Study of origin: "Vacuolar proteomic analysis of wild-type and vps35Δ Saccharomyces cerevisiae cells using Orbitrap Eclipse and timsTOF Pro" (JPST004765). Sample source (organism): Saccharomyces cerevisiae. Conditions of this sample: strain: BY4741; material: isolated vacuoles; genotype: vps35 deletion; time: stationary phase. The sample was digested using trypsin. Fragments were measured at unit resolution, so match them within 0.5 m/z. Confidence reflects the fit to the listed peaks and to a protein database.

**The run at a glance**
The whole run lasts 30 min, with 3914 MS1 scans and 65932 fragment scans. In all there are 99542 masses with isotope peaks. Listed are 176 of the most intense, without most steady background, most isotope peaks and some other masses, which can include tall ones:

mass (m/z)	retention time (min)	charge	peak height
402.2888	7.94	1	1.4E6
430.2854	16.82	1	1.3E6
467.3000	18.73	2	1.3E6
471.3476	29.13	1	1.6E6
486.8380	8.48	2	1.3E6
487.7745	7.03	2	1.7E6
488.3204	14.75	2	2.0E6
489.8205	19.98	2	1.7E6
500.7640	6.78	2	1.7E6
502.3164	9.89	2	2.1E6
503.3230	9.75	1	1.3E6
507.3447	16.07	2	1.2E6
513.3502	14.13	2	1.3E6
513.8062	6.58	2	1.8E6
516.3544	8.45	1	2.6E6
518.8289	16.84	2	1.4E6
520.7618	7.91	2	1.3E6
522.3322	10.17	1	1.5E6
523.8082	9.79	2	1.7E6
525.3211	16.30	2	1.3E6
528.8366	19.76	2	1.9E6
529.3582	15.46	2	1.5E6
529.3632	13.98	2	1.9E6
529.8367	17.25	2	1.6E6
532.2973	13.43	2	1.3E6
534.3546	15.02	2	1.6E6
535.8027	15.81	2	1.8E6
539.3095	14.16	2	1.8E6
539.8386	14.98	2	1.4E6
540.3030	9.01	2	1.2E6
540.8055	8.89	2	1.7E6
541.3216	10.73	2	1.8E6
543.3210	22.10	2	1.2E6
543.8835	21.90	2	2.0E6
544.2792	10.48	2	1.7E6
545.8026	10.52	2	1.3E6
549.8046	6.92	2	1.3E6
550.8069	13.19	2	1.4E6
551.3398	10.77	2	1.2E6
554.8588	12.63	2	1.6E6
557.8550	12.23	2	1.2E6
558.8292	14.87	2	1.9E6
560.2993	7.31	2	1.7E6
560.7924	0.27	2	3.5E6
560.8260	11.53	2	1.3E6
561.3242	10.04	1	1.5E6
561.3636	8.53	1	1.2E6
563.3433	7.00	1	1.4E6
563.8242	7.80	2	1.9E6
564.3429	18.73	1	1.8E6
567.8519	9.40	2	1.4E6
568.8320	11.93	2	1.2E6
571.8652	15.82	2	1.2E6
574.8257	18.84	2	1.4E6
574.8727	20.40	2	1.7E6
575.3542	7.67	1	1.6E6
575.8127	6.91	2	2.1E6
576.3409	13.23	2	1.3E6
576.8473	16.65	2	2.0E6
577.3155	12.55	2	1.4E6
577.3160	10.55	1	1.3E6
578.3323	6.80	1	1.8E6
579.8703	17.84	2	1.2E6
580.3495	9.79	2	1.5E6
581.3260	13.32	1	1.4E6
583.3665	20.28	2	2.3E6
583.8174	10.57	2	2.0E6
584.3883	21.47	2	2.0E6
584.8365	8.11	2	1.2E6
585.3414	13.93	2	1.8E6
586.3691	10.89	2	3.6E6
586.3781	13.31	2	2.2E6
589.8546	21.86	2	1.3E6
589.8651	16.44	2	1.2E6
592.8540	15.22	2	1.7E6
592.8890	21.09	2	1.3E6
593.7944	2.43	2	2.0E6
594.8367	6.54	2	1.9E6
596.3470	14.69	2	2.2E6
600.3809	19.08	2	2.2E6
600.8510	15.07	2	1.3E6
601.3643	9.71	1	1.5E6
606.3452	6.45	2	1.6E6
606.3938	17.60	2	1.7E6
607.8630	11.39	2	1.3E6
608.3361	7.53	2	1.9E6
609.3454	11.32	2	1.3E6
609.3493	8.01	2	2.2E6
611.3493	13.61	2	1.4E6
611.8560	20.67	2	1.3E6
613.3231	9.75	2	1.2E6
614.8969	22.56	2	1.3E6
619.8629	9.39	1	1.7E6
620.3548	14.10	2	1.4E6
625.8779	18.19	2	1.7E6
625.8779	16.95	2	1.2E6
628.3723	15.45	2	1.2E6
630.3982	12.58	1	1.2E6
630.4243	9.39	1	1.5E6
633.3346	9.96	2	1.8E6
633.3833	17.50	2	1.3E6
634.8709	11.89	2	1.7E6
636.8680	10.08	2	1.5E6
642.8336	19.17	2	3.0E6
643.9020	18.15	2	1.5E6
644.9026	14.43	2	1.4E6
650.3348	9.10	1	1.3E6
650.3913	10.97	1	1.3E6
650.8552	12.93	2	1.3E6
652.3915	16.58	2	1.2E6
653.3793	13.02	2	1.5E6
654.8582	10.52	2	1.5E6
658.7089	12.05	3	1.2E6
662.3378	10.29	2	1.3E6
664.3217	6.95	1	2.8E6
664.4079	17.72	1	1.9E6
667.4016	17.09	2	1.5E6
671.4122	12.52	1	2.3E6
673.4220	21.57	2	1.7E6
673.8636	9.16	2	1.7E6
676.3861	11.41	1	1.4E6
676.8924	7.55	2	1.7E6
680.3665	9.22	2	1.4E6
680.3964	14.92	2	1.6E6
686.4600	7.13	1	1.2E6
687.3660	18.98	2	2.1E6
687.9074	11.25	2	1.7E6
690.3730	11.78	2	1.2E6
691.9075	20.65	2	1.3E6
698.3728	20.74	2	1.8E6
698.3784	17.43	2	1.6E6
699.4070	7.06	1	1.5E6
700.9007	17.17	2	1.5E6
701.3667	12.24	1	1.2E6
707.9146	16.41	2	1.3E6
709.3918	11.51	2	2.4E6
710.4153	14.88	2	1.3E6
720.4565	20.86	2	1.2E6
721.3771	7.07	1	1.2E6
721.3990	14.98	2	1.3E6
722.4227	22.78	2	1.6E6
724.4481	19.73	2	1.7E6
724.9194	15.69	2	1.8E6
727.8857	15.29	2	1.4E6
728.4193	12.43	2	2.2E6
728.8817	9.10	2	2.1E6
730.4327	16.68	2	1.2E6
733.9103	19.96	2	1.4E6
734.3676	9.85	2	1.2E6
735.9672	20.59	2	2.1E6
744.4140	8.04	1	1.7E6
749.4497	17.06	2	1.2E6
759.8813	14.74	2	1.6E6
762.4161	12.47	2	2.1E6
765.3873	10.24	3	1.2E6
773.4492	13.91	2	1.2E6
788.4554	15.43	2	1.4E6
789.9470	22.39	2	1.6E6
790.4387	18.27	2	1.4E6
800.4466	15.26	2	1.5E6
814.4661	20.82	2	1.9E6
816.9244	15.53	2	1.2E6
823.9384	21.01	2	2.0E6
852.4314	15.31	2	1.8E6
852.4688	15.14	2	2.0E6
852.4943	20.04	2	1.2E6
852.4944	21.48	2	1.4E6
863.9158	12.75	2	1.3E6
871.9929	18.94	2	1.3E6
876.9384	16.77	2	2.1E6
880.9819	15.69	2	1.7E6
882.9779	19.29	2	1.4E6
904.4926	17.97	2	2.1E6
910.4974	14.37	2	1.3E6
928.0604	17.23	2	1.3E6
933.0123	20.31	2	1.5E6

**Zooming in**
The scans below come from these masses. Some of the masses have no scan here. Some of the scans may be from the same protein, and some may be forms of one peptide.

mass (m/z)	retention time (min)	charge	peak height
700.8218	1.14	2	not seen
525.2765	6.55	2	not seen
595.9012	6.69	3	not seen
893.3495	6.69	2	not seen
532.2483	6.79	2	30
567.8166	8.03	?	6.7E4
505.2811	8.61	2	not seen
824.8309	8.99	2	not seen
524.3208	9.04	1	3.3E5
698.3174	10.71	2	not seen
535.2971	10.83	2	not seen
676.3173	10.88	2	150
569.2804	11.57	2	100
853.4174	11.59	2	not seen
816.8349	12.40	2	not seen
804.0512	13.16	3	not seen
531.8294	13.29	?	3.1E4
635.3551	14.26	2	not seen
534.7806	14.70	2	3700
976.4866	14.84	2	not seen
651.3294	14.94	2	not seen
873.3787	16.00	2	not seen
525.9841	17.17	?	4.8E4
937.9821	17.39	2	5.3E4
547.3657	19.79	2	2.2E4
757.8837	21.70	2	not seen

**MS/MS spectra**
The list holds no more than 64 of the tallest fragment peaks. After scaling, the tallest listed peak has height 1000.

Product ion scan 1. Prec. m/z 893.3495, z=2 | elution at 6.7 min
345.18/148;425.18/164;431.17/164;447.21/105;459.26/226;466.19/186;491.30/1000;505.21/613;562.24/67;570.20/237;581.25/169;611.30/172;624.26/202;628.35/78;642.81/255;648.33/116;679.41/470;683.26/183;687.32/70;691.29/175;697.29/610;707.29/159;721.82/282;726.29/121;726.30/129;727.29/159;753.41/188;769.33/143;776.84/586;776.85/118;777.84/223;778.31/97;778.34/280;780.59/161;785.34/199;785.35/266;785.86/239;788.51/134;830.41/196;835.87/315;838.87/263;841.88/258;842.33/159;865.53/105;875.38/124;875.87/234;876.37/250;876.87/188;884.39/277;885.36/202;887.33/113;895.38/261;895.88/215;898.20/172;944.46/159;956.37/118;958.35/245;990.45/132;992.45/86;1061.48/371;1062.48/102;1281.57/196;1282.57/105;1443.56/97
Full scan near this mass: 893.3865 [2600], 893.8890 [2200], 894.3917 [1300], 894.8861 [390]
Annotation: 491.30 is y5, 505.21 is b4, 697.29 is a6, 1061.48 is y10, 835.87 is y15²⁺, 778.34 is b7-H2O, 884.39 is p-H2O²⁺, 785.35 is y14²⁺, 830.41 is y8, 1281.57 is y12, 611.30 is y6-NH3, 707.29 is b6-H2O, 345.18 is b3, 990.45 is y9, 726.30 is y7-NH3, 956.37 is b8, 1282.57 is y12 13C, 1062.48 is y10 13C, 628.35 is y6, 562.24 is b5
Match: DTQC[Carbamidomethyl]GYAC[Carbamidomethyl]SDHGSATR
Confidence in the match: almost certain, 99%
Source protein: Probable aminopeptidase YDR415C (YDR415C, Q04033)

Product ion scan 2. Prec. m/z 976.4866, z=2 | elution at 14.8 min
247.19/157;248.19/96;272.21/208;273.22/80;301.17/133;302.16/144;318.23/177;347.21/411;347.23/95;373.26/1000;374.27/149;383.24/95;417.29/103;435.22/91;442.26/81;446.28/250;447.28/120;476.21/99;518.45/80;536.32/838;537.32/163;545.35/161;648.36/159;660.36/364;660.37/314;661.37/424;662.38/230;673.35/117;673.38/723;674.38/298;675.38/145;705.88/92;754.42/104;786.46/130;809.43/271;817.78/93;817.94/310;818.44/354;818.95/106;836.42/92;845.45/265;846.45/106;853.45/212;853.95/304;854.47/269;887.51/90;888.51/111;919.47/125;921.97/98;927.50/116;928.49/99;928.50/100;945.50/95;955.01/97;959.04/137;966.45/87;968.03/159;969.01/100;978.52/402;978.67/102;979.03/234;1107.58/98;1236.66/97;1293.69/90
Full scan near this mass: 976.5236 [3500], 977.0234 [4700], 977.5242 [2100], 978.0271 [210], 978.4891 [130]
Annotation: 373.26 is y3, 536.32 is y4, 673.38 is y5, 660.36 is b6, 817.94 is y14²⁺, 674.38 is y5 13C, 845.45 is b8, 446.28 is b4, 853.45 is y15²⁺, 272.21 is y2, 318.23 is b3, 537.32 is y4 13C, 545.35 is b5, 247.19 is b2, 374.27 is y3 13C, 786.46 is y6, 846.45 is b8 13C, 1107.58 is y9, 887.51 is y7, 518.45 is y4-H2O
Match: VFAQVDGQGYTIHYTPR
Confidence in the match: about even, 50%
Also possible: VFAQVDGQGYTLHYTPR [about even, 50%]
Leucine and isoleucine cannot be told apart here.
Source protein: Cell wall synthesis protein KRE9 (KRE9, P39005)

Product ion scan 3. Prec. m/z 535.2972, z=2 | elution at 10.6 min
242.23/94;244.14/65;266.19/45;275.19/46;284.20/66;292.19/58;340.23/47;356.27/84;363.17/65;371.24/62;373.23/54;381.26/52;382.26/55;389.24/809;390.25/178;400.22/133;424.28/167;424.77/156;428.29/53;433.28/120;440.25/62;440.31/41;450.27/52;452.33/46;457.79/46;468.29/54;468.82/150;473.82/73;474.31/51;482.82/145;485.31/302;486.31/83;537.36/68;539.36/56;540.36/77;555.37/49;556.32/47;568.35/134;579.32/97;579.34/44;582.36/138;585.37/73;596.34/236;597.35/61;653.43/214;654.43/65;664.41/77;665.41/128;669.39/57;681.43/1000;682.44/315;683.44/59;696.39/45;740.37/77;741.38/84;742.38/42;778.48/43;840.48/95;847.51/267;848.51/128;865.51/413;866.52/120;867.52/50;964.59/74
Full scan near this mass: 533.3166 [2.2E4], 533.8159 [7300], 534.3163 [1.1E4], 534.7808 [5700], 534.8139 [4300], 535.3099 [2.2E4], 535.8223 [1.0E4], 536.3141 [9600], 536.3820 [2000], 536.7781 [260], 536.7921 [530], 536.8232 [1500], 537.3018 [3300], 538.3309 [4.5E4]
Annotation: 681.43 is b6, 389.24 is y4, 865.51 is b8, 682.44 is b6 13C, 485.31 is b4, 847.51 is b8-H2O, 653.43 is a6, 390.25 is y4 13C, 482.82 is b9²⁺, 582.36 is b5, 433.28 is b8²⁺, 866.52 is b8 13C, 242.23 is b2, 356.27 is b3, 486.31 is b4 13C, 664.41 is b6-NH3, 964.59 is b9, 585.37 is y6, 371.24 is y4-H2O, 292.19 is y3, 468.29 is b4-NH3, 696.39 is y7-H2O, 778.48 is b7
Match: IKNEPVPSVS
Confidence in the match: almost certain, 99%
Source protein: 1-acyl-sn-glycerol-3-phosphate acyltransferase (SLC1, P33333)

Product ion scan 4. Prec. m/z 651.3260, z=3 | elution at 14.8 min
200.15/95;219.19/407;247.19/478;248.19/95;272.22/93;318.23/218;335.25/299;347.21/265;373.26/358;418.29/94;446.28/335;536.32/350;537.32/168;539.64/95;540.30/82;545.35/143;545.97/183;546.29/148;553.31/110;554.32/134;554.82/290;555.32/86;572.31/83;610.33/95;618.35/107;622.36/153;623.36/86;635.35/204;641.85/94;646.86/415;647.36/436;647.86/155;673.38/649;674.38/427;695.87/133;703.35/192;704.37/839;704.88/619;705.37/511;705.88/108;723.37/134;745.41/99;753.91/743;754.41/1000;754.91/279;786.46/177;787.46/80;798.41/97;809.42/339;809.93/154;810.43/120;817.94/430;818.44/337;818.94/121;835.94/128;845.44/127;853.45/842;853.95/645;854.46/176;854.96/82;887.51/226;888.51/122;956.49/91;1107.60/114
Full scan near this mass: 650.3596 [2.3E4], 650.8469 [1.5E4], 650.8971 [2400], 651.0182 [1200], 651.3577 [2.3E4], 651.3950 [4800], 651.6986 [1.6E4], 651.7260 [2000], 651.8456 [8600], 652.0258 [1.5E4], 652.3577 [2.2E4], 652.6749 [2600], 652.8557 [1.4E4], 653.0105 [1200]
Annotation: 853.45 is y15²⁺, 704.37 is y12²⁺, 753.91 is y13²⁺, 673.38 is y5, 247.19 is b2, 817.94 is y14²⁺, 646.86 is y11²⁺, 219.19 is a2, 373.26 is y3, 536.32 is y4, 446.28 is b4, 887.51 is y7, 318.23 is b3, 786.46 is y6, 537.32 is y4 13C, 545.35 is b5, 554.32 is y9²⁺, 845.44 is b8, 888.51 is y7 13C, 1107.60 is y9, 618.35 is y10²⁺ or y16³⁺, 418.29 is a4, 272.22 is y2, 787.46 is y6 13C
Match: VFAQVDGQGYTIHYTPR
Confidence in the match: about even, 50%
Also possible: VFAQVDGQGYTLHYTPR [about even, 50%]
Leucine and isoleucine cannot be told apart here.
Source protein: Cell wall synthesis protein KRE9 (KRE9, P39005)

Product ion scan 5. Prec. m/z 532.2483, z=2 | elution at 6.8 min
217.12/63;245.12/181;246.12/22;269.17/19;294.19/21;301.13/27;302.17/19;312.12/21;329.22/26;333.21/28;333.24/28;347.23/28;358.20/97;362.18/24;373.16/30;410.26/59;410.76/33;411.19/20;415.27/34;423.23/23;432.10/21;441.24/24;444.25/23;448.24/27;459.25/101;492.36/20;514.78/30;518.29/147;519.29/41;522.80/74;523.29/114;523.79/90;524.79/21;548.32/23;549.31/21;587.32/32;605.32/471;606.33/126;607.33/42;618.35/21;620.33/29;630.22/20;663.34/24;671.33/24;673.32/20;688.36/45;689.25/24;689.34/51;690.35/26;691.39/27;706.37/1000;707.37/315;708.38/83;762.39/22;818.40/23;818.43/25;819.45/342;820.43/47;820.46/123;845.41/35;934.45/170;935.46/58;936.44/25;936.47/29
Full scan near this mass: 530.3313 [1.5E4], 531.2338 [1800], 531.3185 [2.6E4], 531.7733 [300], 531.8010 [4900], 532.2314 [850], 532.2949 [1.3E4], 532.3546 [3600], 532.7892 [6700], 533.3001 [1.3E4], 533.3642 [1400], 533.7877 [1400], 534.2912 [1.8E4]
Annotation: 706.37 is y7, 605.32 is y6, 819.45 is y8, 707.37 is y7 13C, 245.12 is b2, 518.29 is y5, 606.33 is y6 13C, 523.29 is p-H2O²⁺, 459.25 is b4, 358.20 is b3, 217.12 is a2, 410.26 is y8²⁺, 820.43 is y8 13C, 688.36 is y7-H2O, 519.29 is y5 13C, 587.32 is y6-H2O, 347.23 is y3, 329.22 is y3-H2O, 818.43 is a8, 441.24 is b4-H2O, 689.25 is y7-H2O 13C, 444.25 is y4-NH3
Match: DEITSGNEAK
Confidence in the match: almost certain, 99%
Source protein: Signal recognition particle receptor subunit alpha homolog (SRP101, P32916)

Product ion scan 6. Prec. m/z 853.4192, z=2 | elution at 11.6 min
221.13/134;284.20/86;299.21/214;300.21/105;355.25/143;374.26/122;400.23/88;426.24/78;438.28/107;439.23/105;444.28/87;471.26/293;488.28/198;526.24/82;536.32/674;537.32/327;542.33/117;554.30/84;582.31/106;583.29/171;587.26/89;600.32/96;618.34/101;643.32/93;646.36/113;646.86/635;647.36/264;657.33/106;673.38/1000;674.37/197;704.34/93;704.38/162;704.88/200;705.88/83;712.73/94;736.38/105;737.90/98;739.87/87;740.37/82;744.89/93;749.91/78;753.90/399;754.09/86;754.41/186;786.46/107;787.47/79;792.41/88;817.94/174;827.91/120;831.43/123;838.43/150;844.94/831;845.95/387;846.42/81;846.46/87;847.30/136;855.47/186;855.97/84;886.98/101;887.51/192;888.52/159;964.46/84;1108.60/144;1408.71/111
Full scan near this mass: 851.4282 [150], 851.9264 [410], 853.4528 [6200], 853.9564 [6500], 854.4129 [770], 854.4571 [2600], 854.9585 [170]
Annotation: 673.38 is y5, 536.32 is y4, 646.86 is y11²⁺, 753.90 is y13²⁺, 471.26 is b5, 299.21 is b3, 674.37 is y5 13C, 887.51 is y7, 817.94 is y14²⁺, 704.38 is y12²⁺, 355.25 is y3-H2O, 786.46 is y6, 582.31 is b6-NH3, 618.34 is y10²⁺, 444.28 is y7²⁺, 554.30 is y9²⁺
Match: AQVDGQGYTIHYTPR
Confidence in the match: about even, 50%
Also possible: AQVDGQGYTLHYTPR [about even, 50%]
Leucine and isoleucine cannot be told apart here.
Source protein: Cell wall synthesis protein KRE9 (KRE9, P39005)

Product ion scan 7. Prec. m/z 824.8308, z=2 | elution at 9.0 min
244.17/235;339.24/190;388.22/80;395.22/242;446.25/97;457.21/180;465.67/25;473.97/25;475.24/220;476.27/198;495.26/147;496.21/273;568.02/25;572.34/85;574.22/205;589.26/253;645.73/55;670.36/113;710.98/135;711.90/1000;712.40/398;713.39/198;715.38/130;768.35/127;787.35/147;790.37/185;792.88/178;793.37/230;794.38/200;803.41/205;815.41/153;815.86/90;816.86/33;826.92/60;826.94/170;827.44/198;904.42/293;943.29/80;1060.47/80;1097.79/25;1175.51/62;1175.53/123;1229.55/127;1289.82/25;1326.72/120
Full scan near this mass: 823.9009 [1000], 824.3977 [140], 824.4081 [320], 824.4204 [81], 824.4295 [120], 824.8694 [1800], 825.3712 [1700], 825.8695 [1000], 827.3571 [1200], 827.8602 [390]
Annotation: 589.26 is b6, 457.21 is y8-H2O²⁺ or b5-NH3, 1175.53 is y10, 670.36 is y6, 446.25 is a5, 815.86 is p-H2O²⁺, 1060.47 is y9, 473.97 is b5
Match: DGGMLDEM[Oxidation]NHEDAAK
Confidence in the match: about even, 60%
Source protein: Signal recognition particle receptor subunit alpha homolog (SRP101, P32916), if the peptide is right

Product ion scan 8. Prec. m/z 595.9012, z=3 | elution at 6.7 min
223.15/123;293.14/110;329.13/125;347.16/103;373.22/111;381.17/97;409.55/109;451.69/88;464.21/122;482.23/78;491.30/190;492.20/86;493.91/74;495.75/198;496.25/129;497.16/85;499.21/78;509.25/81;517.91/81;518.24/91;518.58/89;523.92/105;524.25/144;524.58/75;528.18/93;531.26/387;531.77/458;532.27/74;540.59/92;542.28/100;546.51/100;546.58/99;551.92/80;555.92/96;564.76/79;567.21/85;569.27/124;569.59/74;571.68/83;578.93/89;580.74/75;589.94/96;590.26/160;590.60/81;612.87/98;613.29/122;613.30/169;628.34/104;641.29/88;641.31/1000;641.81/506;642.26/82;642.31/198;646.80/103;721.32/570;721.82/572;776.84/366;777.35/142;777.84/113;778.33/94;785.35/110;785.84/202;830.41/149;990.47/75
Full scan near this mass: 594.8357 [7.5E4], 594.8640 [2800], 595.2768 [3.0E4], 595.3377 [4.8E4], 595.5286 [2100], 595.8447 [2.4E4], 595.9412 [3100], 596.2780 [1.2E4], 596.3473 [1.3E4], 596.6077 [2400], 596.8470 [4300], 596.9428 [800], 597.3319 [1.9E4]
Same neutral mass as scan 1, in a different charge state and at about the same time. Shared peaks include scan 1's y5, y6, y8, y9 and y14²⁺.
Annotation: 641.31 is y12²⁺, 721.32 is y13²⁺, 531.26 is y10²⁺, 495.75 is y9²⁺, 491.30 is y5, 830.41 is y8, 785.35 is y14²⁺, 628.34 is y6, 347.16 is y3, 612.87 is y11²⁺, 492.20 is y5 13C, 990.47 is y9
Match: DTQC[Carbamidomethyl]GYAC[Carbamidomethyl]SDHGSATR
Confidence in the match: almost certain, 99%
Source protein: Probable aminopeptidase YDR415C (YDR415C, Q04033)

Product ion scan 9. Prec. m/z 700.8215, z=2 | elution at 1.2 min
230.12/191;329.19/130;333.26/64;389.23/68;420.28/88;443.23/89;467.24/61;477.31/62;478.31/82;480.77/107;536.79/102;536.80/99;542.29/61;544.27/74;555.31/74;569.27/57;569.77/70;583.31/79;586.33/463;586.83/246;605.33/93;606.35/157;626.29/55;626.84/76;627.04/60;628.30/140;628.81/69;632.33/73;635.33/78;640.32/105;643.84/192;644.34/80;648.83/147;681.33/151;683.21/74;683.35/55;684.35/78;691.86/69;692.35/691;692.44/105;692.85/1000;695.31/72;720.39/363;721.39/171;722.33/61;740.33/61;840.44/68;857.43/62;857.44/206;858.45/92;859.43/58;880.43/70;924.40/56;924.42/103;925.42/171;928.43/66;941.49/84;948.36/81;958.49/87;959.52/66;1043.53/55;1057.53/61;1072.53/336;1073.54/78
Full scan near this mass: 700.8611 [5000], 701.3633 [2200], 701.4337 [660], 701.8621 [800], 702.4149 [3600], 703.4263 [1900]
Annotation: 586.33 is y11²⁺, 720.39 is y7, 1072.53 is y10, 857.44 is y8, 643.84 is y12²⁺, 230.12 is b2, 721.39 is y7 13C, 606.35 is y6, 681.33 is b6, 329.19 is b3, 924.42 is b8, 536.79 is y10²⁺, 858.45 is y8 13C, 443.23 is b4, 420.28 is y4, 958.49 is y9, 941.49 is y9-NH3, 1073.54 is y10 13C, 544.27 is b5, 691.86 is p-H2O²⁺, 840.44 is y8-NH3, 959.52 is y9 13C, 333.26 is y3, 477.31 is y5
Match: NDVNTHNEGSSVK
Confidence in the match: almost certain, 99%
Source protein: 1-acyl-sn-glycerol-3-phosphate acyltransferase (SLC1, P33333)

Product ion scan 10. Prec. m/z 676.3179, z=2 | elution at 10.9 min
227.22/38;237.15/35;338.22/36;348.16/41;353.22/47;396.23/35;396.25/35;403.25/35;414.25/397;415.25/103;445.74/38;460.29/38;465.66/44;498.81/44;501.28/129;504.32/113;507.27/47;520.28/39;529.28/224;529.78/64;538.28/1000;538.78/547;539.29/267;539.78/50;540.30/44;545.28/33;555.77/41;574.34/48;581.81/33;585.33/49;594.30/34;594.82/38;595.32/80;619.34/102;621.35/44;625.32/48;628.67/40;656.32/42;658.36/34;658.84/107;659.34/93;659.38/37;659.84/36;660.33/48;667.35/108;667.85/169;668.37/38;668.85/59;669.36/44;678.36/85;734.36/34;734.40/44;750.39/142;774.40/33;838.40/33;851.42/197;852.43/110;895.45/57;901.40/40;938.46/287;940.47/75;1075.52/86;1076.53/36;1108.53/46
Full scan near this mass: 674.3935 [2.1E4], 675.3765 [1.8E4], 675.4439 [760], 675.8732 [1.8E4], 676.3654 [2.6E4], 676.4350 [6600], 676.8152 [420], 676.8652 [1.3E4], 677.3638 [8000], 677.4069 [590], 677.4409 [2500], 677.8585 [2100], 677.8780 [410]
Annotation: 538.28 is y9²⁺, 414.25 is b3, 938.46 is y8, 529.28 is y9-H2O²⁺, 851.42 is y7, 750.39 is y6, 501.28 is b4, 504.32 is y4, 852.43 is y7 13C, 667.35 is p-H2O²⁺, 415.25 is b3 13C, 619.34 is y5, 1075.52 is y9, 574.34 is a5, 594.82 is y10²⁺, 1076.53 is y9 13C, 396.23 is b3-H2O, 403.25 is y3
Match: YIHSTMDTLDR
Confidence in the match: almost certain, 99%
Source protein: Probable aminopeptidase YDR415C (YDR415C, Q04033)

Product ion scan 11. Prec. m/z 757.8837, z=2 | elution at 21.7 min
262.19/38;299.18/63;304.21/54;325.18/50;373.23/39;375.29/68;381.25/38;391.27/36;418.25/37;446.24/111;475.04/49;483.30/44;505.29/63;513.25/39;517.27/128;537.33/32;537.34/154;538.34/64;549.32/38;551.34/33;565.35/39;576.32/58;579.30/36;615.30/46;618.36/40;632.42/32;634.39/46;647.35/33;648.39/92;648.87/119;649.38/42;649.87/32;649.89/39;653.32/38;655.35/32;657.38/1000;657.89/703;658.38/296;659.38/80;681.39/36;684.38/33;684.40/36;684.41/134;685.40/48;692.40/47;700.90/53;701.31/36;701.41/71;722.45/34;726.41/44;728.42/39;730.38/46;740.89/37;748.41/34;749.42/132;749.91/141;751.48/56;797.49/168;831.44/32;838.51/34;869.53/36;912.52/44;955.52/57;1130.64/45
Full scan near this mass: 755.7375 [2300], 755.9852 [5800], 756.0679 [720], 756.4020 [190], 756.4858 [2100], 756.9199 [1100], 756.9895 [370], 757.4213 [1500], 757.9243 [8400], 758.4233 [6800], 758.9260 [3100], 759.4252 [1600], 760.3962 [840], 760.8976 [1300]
Annotation: 657.38 is y11²⁺, 797.49 is y6, 537.34 is y4, 684.41 is y5, 648.39 is y11-H2O²⁺, 538.34 is y4 13C, 299.18 is b3, 505.29 is a5, 685.40 is y5 13C, 701.31 is b7-NH3, 647.35 is b6, 831.44 is b8
Match: NSPSFNALFYLNK
Confidence in the match: almost certain, 99%
Source protein: Signal recognition particle receptor subunit alpha homolog (SRP101, P32916)

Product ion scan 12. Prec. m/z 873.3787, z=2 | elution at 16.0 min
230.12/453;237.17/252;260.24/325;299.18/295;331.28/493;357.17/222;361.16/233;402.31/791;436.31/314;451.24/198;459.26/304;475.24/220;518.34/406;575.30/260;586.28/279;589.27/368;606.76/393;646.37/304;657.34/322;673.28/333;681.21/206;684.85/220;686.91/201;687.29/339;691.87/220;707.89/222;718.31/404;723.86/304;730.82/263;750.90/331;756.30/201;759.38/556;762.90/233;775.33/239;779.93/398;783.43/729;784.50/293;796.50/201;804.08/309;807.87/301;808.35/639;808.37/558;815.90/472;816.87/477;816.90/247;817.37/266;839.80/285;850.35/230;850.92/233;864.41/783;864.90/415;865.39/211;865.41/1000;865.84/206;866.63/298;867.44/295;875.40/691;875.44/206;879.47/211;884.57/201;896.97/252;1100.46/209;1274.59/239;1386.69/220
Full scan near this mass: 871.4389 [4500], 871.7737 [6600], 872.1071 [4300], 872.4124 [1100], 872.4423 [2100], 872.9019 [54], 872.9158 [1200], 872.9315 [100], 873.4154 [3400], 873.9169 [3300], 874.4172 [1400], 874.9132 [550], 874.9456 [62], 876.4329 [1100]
Annotation: 402.31 is y4, 864.41 is p-H2O²⁺, 783.43 is y7, 331.28 is y3, 815.90 is y15²⁺, 230.12 is b3, 718.31 is b7, 589.27 is b6, 260.24 is y2, 646.37 is y6, 807.87 is b15²⁺, 784.50 is y7 13C, 361.16 is b4, 879.47 is y8-H2O, 1100.46 is b10
Match: DGGMLDEMNHEDAAKL
Confidence in the match: almost certain, 99%
Source protein: Signal recognition particle receptor subunit alpha homolog (SRP101, P32916)

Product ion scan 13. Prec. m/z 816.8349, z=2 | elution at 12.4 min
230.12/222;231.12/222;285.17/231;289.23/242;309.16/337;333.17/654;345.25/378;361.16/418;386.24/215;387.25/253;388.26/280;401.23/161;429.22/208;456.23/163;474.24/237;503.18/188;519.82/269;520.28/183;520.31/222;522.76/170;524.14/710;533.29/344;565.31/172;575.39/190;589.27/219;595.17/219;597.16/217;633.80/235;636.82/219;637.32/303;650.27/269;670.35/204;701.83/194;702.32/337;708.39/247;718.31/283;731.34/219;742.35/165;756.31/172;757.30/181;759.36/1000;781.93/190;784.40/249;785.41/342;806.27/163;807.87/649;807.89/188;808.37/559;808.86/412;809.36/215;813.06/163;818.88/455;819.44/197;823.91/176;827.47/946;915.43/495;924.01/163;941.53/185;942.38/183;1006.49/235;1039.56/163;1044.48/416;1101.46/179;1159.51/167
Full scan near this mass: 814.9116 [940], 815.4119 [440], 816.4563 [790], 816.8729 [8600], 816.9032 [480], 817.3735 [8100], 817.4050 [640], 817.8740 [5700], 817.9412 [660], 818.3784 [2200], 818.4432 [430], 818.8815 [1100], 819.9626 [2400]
Against scan 12, the neutral mass is about 113.09 Da lighter. The peaks in common include that scan's b3, b4, b6 and b7. Shifted by that mass, divided by the ion's charge: scan 12's y4 to 289.23 (y3 here), y6 to 533.29 (y5 here), y7 to 670.35 (y6 here), y15²⁺ to 759.36 (y14²⁺ here).
Annotation: 759.36 is y14²⁺, 333.17 is a4, 807.87 is p-H2O²⁺, 915.43 is y8, 361.16 is b4, 1044.48 is y9, 533.29 is y5, 702.32 is y12²⁺, 718.31 is b7, 387.25 is y4-NH3, 784.40 is y7, 289.23 is y3, 474.24 is b5, 230.12 is b3, 589.27 is b6, 636.82 is y11²⁺, 386.24 is y4-H2O, 670.35 is y6, 522.76 is y9²⁺, 1159.51 is y10, 456.23 is b5-H2O
Match: DGGMLDEMNHEDAAK
Confidence in the match: almost certain, 99%
Source protein: Signal recognition particle receptor subunit alpha homolog (SRP101, P32916)

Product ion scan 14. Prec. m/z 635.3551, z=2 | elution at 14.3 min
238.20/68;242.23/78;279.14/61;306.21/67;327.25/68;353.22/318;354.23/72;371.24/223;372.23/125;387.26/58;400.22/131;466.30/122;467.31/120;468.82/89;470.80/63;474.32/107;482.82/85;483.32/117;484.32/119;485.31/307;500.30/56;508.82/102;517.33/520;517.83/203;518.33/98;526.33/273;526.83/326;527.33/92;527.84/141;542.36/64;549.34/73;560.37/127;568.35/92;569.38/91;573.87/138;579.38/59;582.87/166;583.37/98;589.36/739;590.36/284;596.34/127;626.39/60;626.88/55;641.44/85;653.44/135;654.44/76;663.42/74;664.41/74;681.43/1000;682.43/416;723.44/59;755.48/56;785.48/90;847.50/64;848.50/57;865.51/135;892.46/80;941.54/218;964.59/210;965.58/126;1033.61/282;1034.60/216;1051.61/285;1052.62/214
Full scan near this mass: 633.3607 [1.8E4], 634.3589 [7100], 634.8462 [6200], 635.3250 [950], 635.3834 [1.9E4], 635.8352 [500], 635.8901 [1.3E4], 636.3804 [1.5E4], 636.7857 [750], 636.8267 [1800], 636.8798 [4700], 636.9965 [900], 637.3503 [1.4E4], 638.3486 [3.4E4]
Relative to scan 3, this peptide measures about 200.12 Da heavier. Recurring here: scan 3's b2, b4, b6, b8, b9 and b9²⁺. Moved by the same mass: scan 3's y4 to 589.36 (y6 here), y6 to 785.48 (y8 here).
Annotation: 681.43 is b6, 589.36 is y6, 682.43 is b6 13C, 485.31 is b4, 1051.61 is b10, 590.36 is y6 13C, 1033.61 is b10-H2O, 526.33 is b10²⁺, 1052.62 is b10 13C, 964.59 is b9, 582.87 is b11²⁺, 653.44 is a6, 865.51 is b8, 965.58 is b9 13C, 474.32 is y5-H2O, 785.48 is y8, 482.82 is b9²⁺, 242.23 is b2, 664.41 is b6-NH3, 663.42 is b6-H2O, 306.21 is y3, 847.50 is b8-H2O, 626.39 is p-H2O²⁺, 387.26 is y4-H2O
Match: IKNEPVPSVSIS
Confidence in the match: almost certain, 99%
Source protein: 1-acyl-sn-glycerol-3-phosphate acyltransferase (SLC1, P33333)

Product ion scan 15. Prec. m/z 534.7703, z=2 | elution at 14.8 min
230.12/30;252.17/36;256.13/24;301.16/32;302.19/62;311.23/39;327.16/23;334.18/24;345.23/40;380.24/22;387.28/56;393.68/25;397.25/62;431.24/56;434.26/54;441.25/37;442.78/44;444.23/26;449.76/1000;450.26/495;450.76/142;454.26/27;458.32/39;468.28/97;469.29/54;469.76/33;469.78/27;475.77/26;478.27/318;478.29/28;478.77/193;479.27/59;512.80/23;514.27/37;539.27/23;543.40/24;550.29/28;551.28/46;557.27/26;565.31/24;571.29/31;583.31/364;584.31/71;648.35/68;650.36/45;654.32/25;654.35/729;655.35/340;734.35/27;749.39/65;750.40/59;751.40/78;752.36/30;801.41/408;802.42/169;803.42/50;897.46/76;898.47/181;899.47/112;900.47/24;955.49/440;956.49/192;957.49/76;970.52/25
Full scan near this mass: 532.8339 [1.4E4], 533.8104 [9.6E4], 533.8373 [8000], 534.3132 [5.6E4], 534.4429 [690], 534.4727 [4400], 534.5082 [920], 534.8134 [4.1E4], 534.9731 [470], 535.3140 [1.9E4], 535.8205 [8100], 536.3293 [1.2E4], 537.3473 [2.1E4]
Annotation: 449.76 is y8²⁺, 654.35 is y6, 955.49 is y9, 801.41 is y7, 583.31 is y5, 655.35 is y6 13C, 478.27 is y9²⁺, 956.49 is y9 13C, 898.47 is y8, 802.42 is y7 13C, 899.47 is y8 13C, 468.28 is y4, 584.31 is y5 13C, 387.28 is a4, 458.32 is a5, 565.31 is y5-H2O, 380.24 is y3-NH3
Match: IGPFADASYK
Confidence in the match: almost certain, 99%
Source protein: Pheromone alpha factor receptor (STE2, D6VTK4)

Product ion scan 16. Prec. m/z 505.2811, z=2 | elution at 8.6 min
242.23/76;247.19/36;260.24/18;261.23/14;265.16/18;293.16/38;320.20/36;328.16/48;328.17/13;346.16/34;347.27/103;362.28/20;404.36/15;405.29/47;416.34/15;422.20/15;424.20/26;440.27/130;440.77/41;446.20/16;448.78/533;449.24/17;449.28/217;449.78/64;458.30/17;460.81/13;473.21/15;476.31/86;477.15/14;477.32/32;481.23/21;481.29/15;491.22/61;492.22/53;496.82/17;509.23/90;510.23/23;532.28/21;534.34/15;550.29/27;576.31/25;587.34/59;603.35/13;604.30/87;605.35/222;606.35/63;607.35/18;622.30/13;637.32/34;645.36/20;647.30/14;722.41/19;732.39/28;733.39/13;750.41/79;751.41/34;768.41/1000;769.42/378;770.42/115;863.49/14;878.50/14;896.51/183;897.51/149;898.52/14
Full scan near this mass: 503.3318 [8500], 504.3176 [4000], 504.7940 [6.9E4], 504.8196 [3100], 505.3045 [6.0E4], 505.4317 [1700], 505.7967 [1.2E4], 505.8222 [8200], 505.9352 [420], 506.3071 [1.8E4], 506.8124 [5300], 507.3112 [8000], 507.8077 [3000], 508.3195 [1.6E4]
Annotation: 768.41 is y6, 448.78 is y7²⁺, 769.42 is y6 13C, 605.35 is y5, 896.51 is y7, 347.27 is y3, 476.31 is y4, 606.35 is y5 13C, 587.34 is y5-H2O, 405.29 is b3, 732.39 is b6-H2O, 645.36 is b5-H2O, 477.15 is y4 13C
Match: IKYEESIK
Confidence in the match: almost certain, 99%
Source protein: Signal recognition particle receptor subunit alpha homolog (SRP101, P32916)

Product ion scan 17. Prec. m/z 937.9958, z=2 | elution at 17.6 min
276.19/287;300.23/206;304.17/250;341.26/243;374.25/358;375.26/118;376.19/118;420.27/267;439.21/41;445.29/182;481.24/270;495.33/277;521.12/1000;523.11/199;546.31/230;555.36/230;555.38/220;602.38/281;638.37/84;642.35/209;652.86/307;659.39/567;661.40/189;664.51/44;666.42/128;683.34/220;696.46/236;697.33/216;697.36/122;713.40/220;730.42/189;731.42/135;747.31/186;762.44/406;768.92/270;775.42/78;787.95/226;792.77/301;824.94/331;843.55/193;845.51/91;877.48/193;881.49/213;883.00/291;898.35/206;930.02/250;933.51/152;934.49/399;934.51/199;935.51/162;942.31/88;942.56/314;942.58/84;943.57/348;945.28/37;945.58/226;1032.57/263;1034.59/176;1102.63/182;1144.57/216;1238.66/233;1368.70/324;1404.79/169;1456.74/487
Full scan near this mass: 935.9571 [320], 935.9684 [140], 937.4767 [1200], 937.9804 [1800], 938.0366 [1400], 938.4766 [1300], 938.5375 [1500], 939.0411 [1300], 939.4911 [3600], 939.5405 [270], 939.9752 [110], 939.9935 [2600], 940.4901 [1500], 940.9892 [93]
Annotation: 659.39 is b6, 374.25 is b3, 824.94 is y16²⁺, 942.56 is b9, 1032.57 is y10, 555.36 is y5-H2O, 881.49 is y17²⁺, 642.35 is y6-H2O or b6-NH3, 843.55 is b8, 730.42 is b7, 445.29 is a4, 933.51 is y9, 375.26 is b3 13C, 775.42 is y7, 664.51 is y13-H2O²⁺
Match: IIM[Oxidation]VGEALVGTDSVQQAK
Confidence in the match: highly likely, 90%
Source protein: Signal recognition particle receptor subunit alpha homolog (SRP101, P32916)

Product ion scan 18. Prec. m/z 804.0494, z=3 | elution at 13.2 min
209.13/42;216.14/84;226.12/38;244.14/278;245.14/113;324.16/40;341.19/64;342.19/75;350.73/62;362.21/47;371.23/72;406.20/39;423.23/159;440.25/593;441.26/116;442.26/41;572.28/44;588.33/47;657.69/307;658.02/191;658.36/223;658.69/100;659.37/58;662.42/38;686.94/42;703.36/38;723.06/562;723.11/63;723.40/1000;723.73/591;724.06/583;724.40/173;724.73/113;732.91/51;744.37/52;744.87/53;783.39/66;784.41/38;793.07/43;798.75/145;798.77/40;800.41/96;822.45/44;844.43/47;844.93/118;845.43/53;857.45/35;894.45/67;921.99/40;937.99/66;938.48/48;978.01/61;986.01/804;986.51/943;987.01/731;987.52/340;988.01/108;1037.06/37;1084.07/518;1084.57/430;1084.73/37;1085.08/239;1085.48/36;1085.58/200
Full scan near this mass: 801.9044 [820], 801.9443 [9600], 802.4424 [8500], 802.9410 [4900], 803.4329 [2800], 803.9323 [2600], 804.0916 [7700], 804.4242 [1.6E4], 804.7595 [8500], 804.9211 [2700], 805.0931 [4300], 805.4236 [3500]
Annotation: 723.40 is b7, 986.01 is y19²⁺, 440.25 is b4, 723.06 is y21³⁺, 1084.07 is y21²⁺, 657.69 is y19³⁺, 244.14 is b2, 423.23 is b4-NH3, 441.26 is b4 13C, 216.14 is a2, 341.19 is b3, 744.37 is y14²⁺, 844.43 is y16²⁺, 588.33 is y6-H2O, 324.16 is b3-NH3, 226.12 is b2-H2O, 703.36 is y7-NH3, 857.45 is y8
Match: NEPVPSVSISNDVNTHNEGSSVK
Confidence in the match: highly likely, 90%
Source protein: 1-acyl-sn-glycerol-3-phosphate acyltransferase (SLC1, P33333)

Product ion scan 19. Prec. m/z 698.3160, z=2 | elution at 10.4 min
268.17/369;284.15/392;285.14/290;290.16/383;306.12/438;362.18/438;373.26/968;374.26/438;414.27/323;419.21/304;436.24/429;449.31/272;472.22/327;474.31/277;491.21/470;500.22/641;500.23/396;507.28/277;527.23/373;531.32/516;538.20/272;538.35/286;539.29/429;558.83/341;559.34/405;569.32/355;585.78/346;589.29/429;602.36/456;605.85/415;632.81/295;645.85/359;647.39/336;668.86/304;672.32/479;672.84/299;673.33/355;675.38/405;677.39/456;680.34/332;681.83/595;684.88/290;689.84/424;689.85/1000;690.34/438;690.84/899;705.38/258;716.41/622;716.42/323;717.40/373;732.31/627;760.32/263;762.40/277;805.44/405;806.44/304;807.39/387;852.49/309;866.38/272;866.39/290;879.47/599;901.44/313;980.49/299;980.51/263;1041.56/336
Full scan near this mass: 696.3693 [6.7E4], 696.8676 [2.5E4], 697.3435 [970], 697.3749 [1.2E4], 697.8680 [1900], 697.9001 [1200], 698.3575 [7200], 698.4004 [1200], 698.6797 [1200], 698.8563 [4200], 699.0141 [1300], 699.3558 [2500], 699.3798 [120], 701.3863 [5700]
Annotation: 373.26 is y3, 500.22 is b4-NH3, 716.41 is y7, 879.47 is y8, 531.32 is y5, 602.36 is y6, 284.15 is b2-NH3, 680.34 is b5, 980.49 is y9, 474.31 is y4
Match: WNDTYNAGTPTR
Confidence in the match: almost certain, 99%
Source protein: Peroxisomal membrane protein PEX29 (PEX29, Q03370)

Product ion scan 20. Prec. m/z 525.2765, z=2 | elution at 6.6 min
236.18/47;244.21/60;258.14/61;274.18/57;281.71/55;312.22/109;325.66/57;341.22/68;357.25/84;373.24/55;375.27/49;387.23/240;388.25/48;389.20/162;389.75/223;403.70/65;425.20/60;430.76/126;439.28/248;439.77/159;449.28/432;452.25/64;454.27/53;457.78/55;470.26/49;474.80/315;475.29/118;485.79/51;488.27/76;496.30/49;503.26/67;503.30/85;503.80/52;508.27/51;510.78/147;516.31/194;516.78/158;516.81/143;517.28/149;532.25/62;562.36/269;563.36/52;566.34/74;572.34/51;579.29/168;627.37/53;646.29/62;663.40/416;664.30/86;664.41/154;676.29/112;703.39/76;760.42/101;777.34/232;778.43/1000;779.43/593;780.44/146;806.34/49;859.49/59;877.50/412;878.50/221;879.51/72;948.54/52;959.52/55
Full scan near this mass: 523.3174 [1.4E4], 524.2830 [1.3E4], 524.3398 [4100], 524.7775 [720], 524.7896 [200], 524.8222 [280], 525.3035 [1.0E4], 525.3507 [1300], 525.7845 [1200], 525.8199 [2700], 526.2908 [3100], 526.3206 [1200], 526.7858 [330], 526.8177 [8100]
Annotation: 778.43 is y6, 779.43 is y6 13C, 449.28 is y3, 663.40 is y5, 877.50 is y7, 474.80 is y8²⁺, 562.36 is y4, 439.28 is y7²⁺, 387.23 is b4, 389.75 is y6²⁺, 878.50 is y7 13C, 516.31 is p-H2O²⁺, 312.22 is y2, 760.42 is y6-H2O, 664.30 is y5 13C, 488.27 is b5, 646.29 is y5-NH3, 244.21 is a3, 859.49 is y7-H2O, 281.71 is y4²⁺, 948.54 is y8, 563.36 is y4 13C, 470.26 is b5-H2O, 388.25 is b4 13C
Match: TAVDTIHHR
Confidence in the match: almost certain, 99%
Source protein: Peroxisomal membrane protein PEX29 (PEX29, Q03370)

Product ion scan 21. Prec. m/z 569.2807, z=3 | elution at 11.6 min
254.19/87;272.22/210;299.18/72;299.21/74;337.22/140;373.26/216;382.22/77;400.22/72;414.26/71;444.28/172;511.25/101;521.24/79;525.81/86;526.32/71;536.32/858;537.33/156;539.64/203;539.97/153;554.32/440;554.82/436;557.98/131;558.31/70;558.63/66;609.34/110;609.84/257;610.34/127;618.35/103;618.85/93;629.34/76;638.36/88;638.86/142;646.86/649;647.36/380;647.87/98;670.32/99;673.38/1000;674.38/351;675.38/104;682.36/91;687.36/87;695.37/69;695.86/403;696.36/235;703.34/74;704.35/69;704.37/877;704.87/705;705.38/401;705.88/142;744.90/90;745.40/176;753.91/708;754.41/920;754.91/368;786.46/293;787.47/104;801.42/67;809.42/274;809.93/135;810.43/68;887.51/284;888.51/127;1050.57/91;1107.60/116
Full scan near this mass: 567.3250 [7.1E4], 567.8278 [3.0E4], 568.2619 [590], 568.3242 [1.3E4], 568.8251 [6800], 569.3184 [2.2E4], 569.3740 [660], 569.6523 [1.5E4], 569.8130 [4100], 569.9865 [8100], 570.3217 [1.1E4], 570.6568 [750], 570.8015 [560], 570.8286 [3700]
Annotation: 673.38 is y5, 704.37 is y12²⁺, 536.32 is y4, 753.91 is y13²⁺, 646.86 is y11²⁺, 554.32 is y9²⁺, 674.38 is y5 13C, 786.46 is y6, 887.51 is y7, 373.26 is y3, 272.22 is y2, 444.28 is y7²⁺, 537.33 is y4 13C, 337.22 is y5²⁺, 888.51 is y7 13C, 1107.60 is y9, 609.34 is y10-H2O²⁺, 787.47 is y6 13C, 618.35 is y10²⁺, 1050.57 is y8, 744.90 is y13-H2O²⁺, 254.19 is y2-H2O, 525.81 is y8²⁺, 299.21 is b3, 414.26 is b4, 695.37 is y12-H2O²⁺, 801.42 is b8-H2O
Match: AQVDGQGYTIHYTPR
Confidence in the match: about even, 50%
Also possible: AQVDGQGYTLHYTPR [about even, 50%]
Leucine and isoleucine cannot be told apart here.
Source protein: Cell wall synthesis protein KRE9 (KRE9, P39005)

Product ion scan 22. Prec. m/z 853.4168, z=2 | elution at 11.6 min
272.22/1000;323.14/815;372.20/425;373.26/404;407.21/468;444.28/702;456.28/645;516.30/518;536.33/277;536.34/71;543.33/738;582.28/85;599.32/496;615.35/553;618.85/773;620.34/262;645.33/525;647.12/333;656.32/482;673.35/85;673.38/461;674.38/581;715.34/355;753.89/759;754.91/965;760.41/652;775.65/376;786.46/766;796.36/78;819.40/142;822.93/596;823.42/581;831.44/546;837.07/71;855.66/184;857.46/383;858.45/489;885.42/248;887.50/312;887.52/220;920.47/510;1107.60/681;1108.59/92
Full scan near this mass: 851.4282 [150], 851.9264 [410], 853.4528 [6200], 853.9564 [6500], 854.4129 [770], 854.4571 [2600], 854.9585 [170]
Annotation: 272.22 is y2, 786.46 is y6, 753.89 is y13²⁺, 444.28 is y7²⁺, 1107.60 is y9, 920.47 is b9, 599.32 is b6, 656.32 is b7, 673.38 is y5, 373.26 is y3, 647.12 is y11²⁺, 887.50 is y7, 536.33 is y4, 819.40 is b8, 1108.59 is y9 13C, 582.28 is b6-NH3
Match: AQVDGQGYTIHYTPR
Confidence in the match: about even, 50%
Also possible: AQVDGQGYTLHYTPR [about even, 50%]
Leucine and isoleucine cannot be told apart here.
Source protein: Cell wall synthesis protein KRE9 (KRE9, P39005)

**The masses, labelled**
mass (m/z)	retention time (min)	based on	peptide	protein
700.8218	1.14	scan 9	NDVNTHNEGSSVK	SLC1
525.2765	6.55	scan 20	TAVDTIHHR	PEX29
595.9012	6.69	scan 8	DTQC[Carbamidomethyl]GYAC[Carbamidomethyl]SDHGSATR	YDR415C
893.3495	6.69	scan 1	DTQC[Carbamidomethyl]GYAC[Carbamidomethyl]SDHGSATR	YDR415C
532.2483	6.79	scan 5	DEITSGNEAK	SRP101
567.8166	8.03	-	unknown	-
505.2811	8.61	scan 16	IKYEESIK	SRP101
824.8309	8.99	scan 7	DGGMLDEM[Oxidation]NHEDAAK (uncertain)	SRP101, if the peptide is right
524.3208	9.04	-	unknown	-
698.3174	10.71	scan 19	WNDTYNAGTPTR	PEX29
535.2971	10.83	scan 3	IKNEPVPSVS	SLC1
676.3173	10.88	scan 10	YIHSTMDTLDR	YDR415C
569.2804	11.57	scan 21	AQVDGQGYTIHYTPR (I or L uncertain)	KRE9
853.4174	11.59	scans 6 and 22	AQVDGQGYTIHYTPR (I or L uncertain)	KRE9
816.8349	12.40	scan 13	DGGMLDEMNHEDAAK	SRP101
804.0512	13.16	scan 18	NEPVPSVSISNDVNTHNEGSSVK	SLC1
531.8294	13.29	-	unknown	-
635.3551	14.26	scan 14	IKNEPVPSVSIS	SLC1
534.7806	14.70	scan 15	IGPFADASYK	STE2
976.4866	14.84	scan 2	VFAQVDGQGYTIHYTPR (I or L uncertain)	KRE9
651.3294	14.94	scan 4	VFAQVDGQGYTIHYTPR (I or L uncertain)	KRE9
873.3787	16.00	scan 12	DGGMLDEMNHEDAAKL	SRP101
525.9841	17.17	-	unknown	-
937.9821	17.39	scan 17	IIM[Oxidation]VGEALVGTDSVQQAK	SRP101
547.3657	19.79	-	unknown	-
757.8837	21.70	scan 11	NSPSFNALFYLNK	SRP101

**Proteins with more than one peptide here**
- Scans 1, 8 and 10: 2 peptides of Probable aminopeptidase YDR415C (YDR415C, Q04033). These scans cover residues 304-319 and 338-348 of its 374 residues.
- Scans 2, 4, 6, 21 and 22: 2 peptides of Cell wall synthesis protein KRE9 (KRE9, P39005). These scans cover residues 116-132 of its 276 residues.
- Scans 3, 9, 14 and 18: 4 peptides of 1-acyl-sn-glycerol-3-phosphate acyltransferase (SLC1, P33333). These scans cover residues 276-300 of its 303 residues.
- Scans 5, 11, 12, 13, 16 and 17: 6 peptides of Signal recognition particle receptor subunit alpha homolog (SRP101, P32916). These scans cover residues 69-81, 157-164, 213-228, 275-284 and 537-554 of its 621 residues. Scan 7 may belong here too.
- Scans 19 and 20: 2 peptides of Peroxisomal membrane protein PEX29 (PEX29, Q03370). These scans cover residues 9-20 and 99-107 of its 554 residues.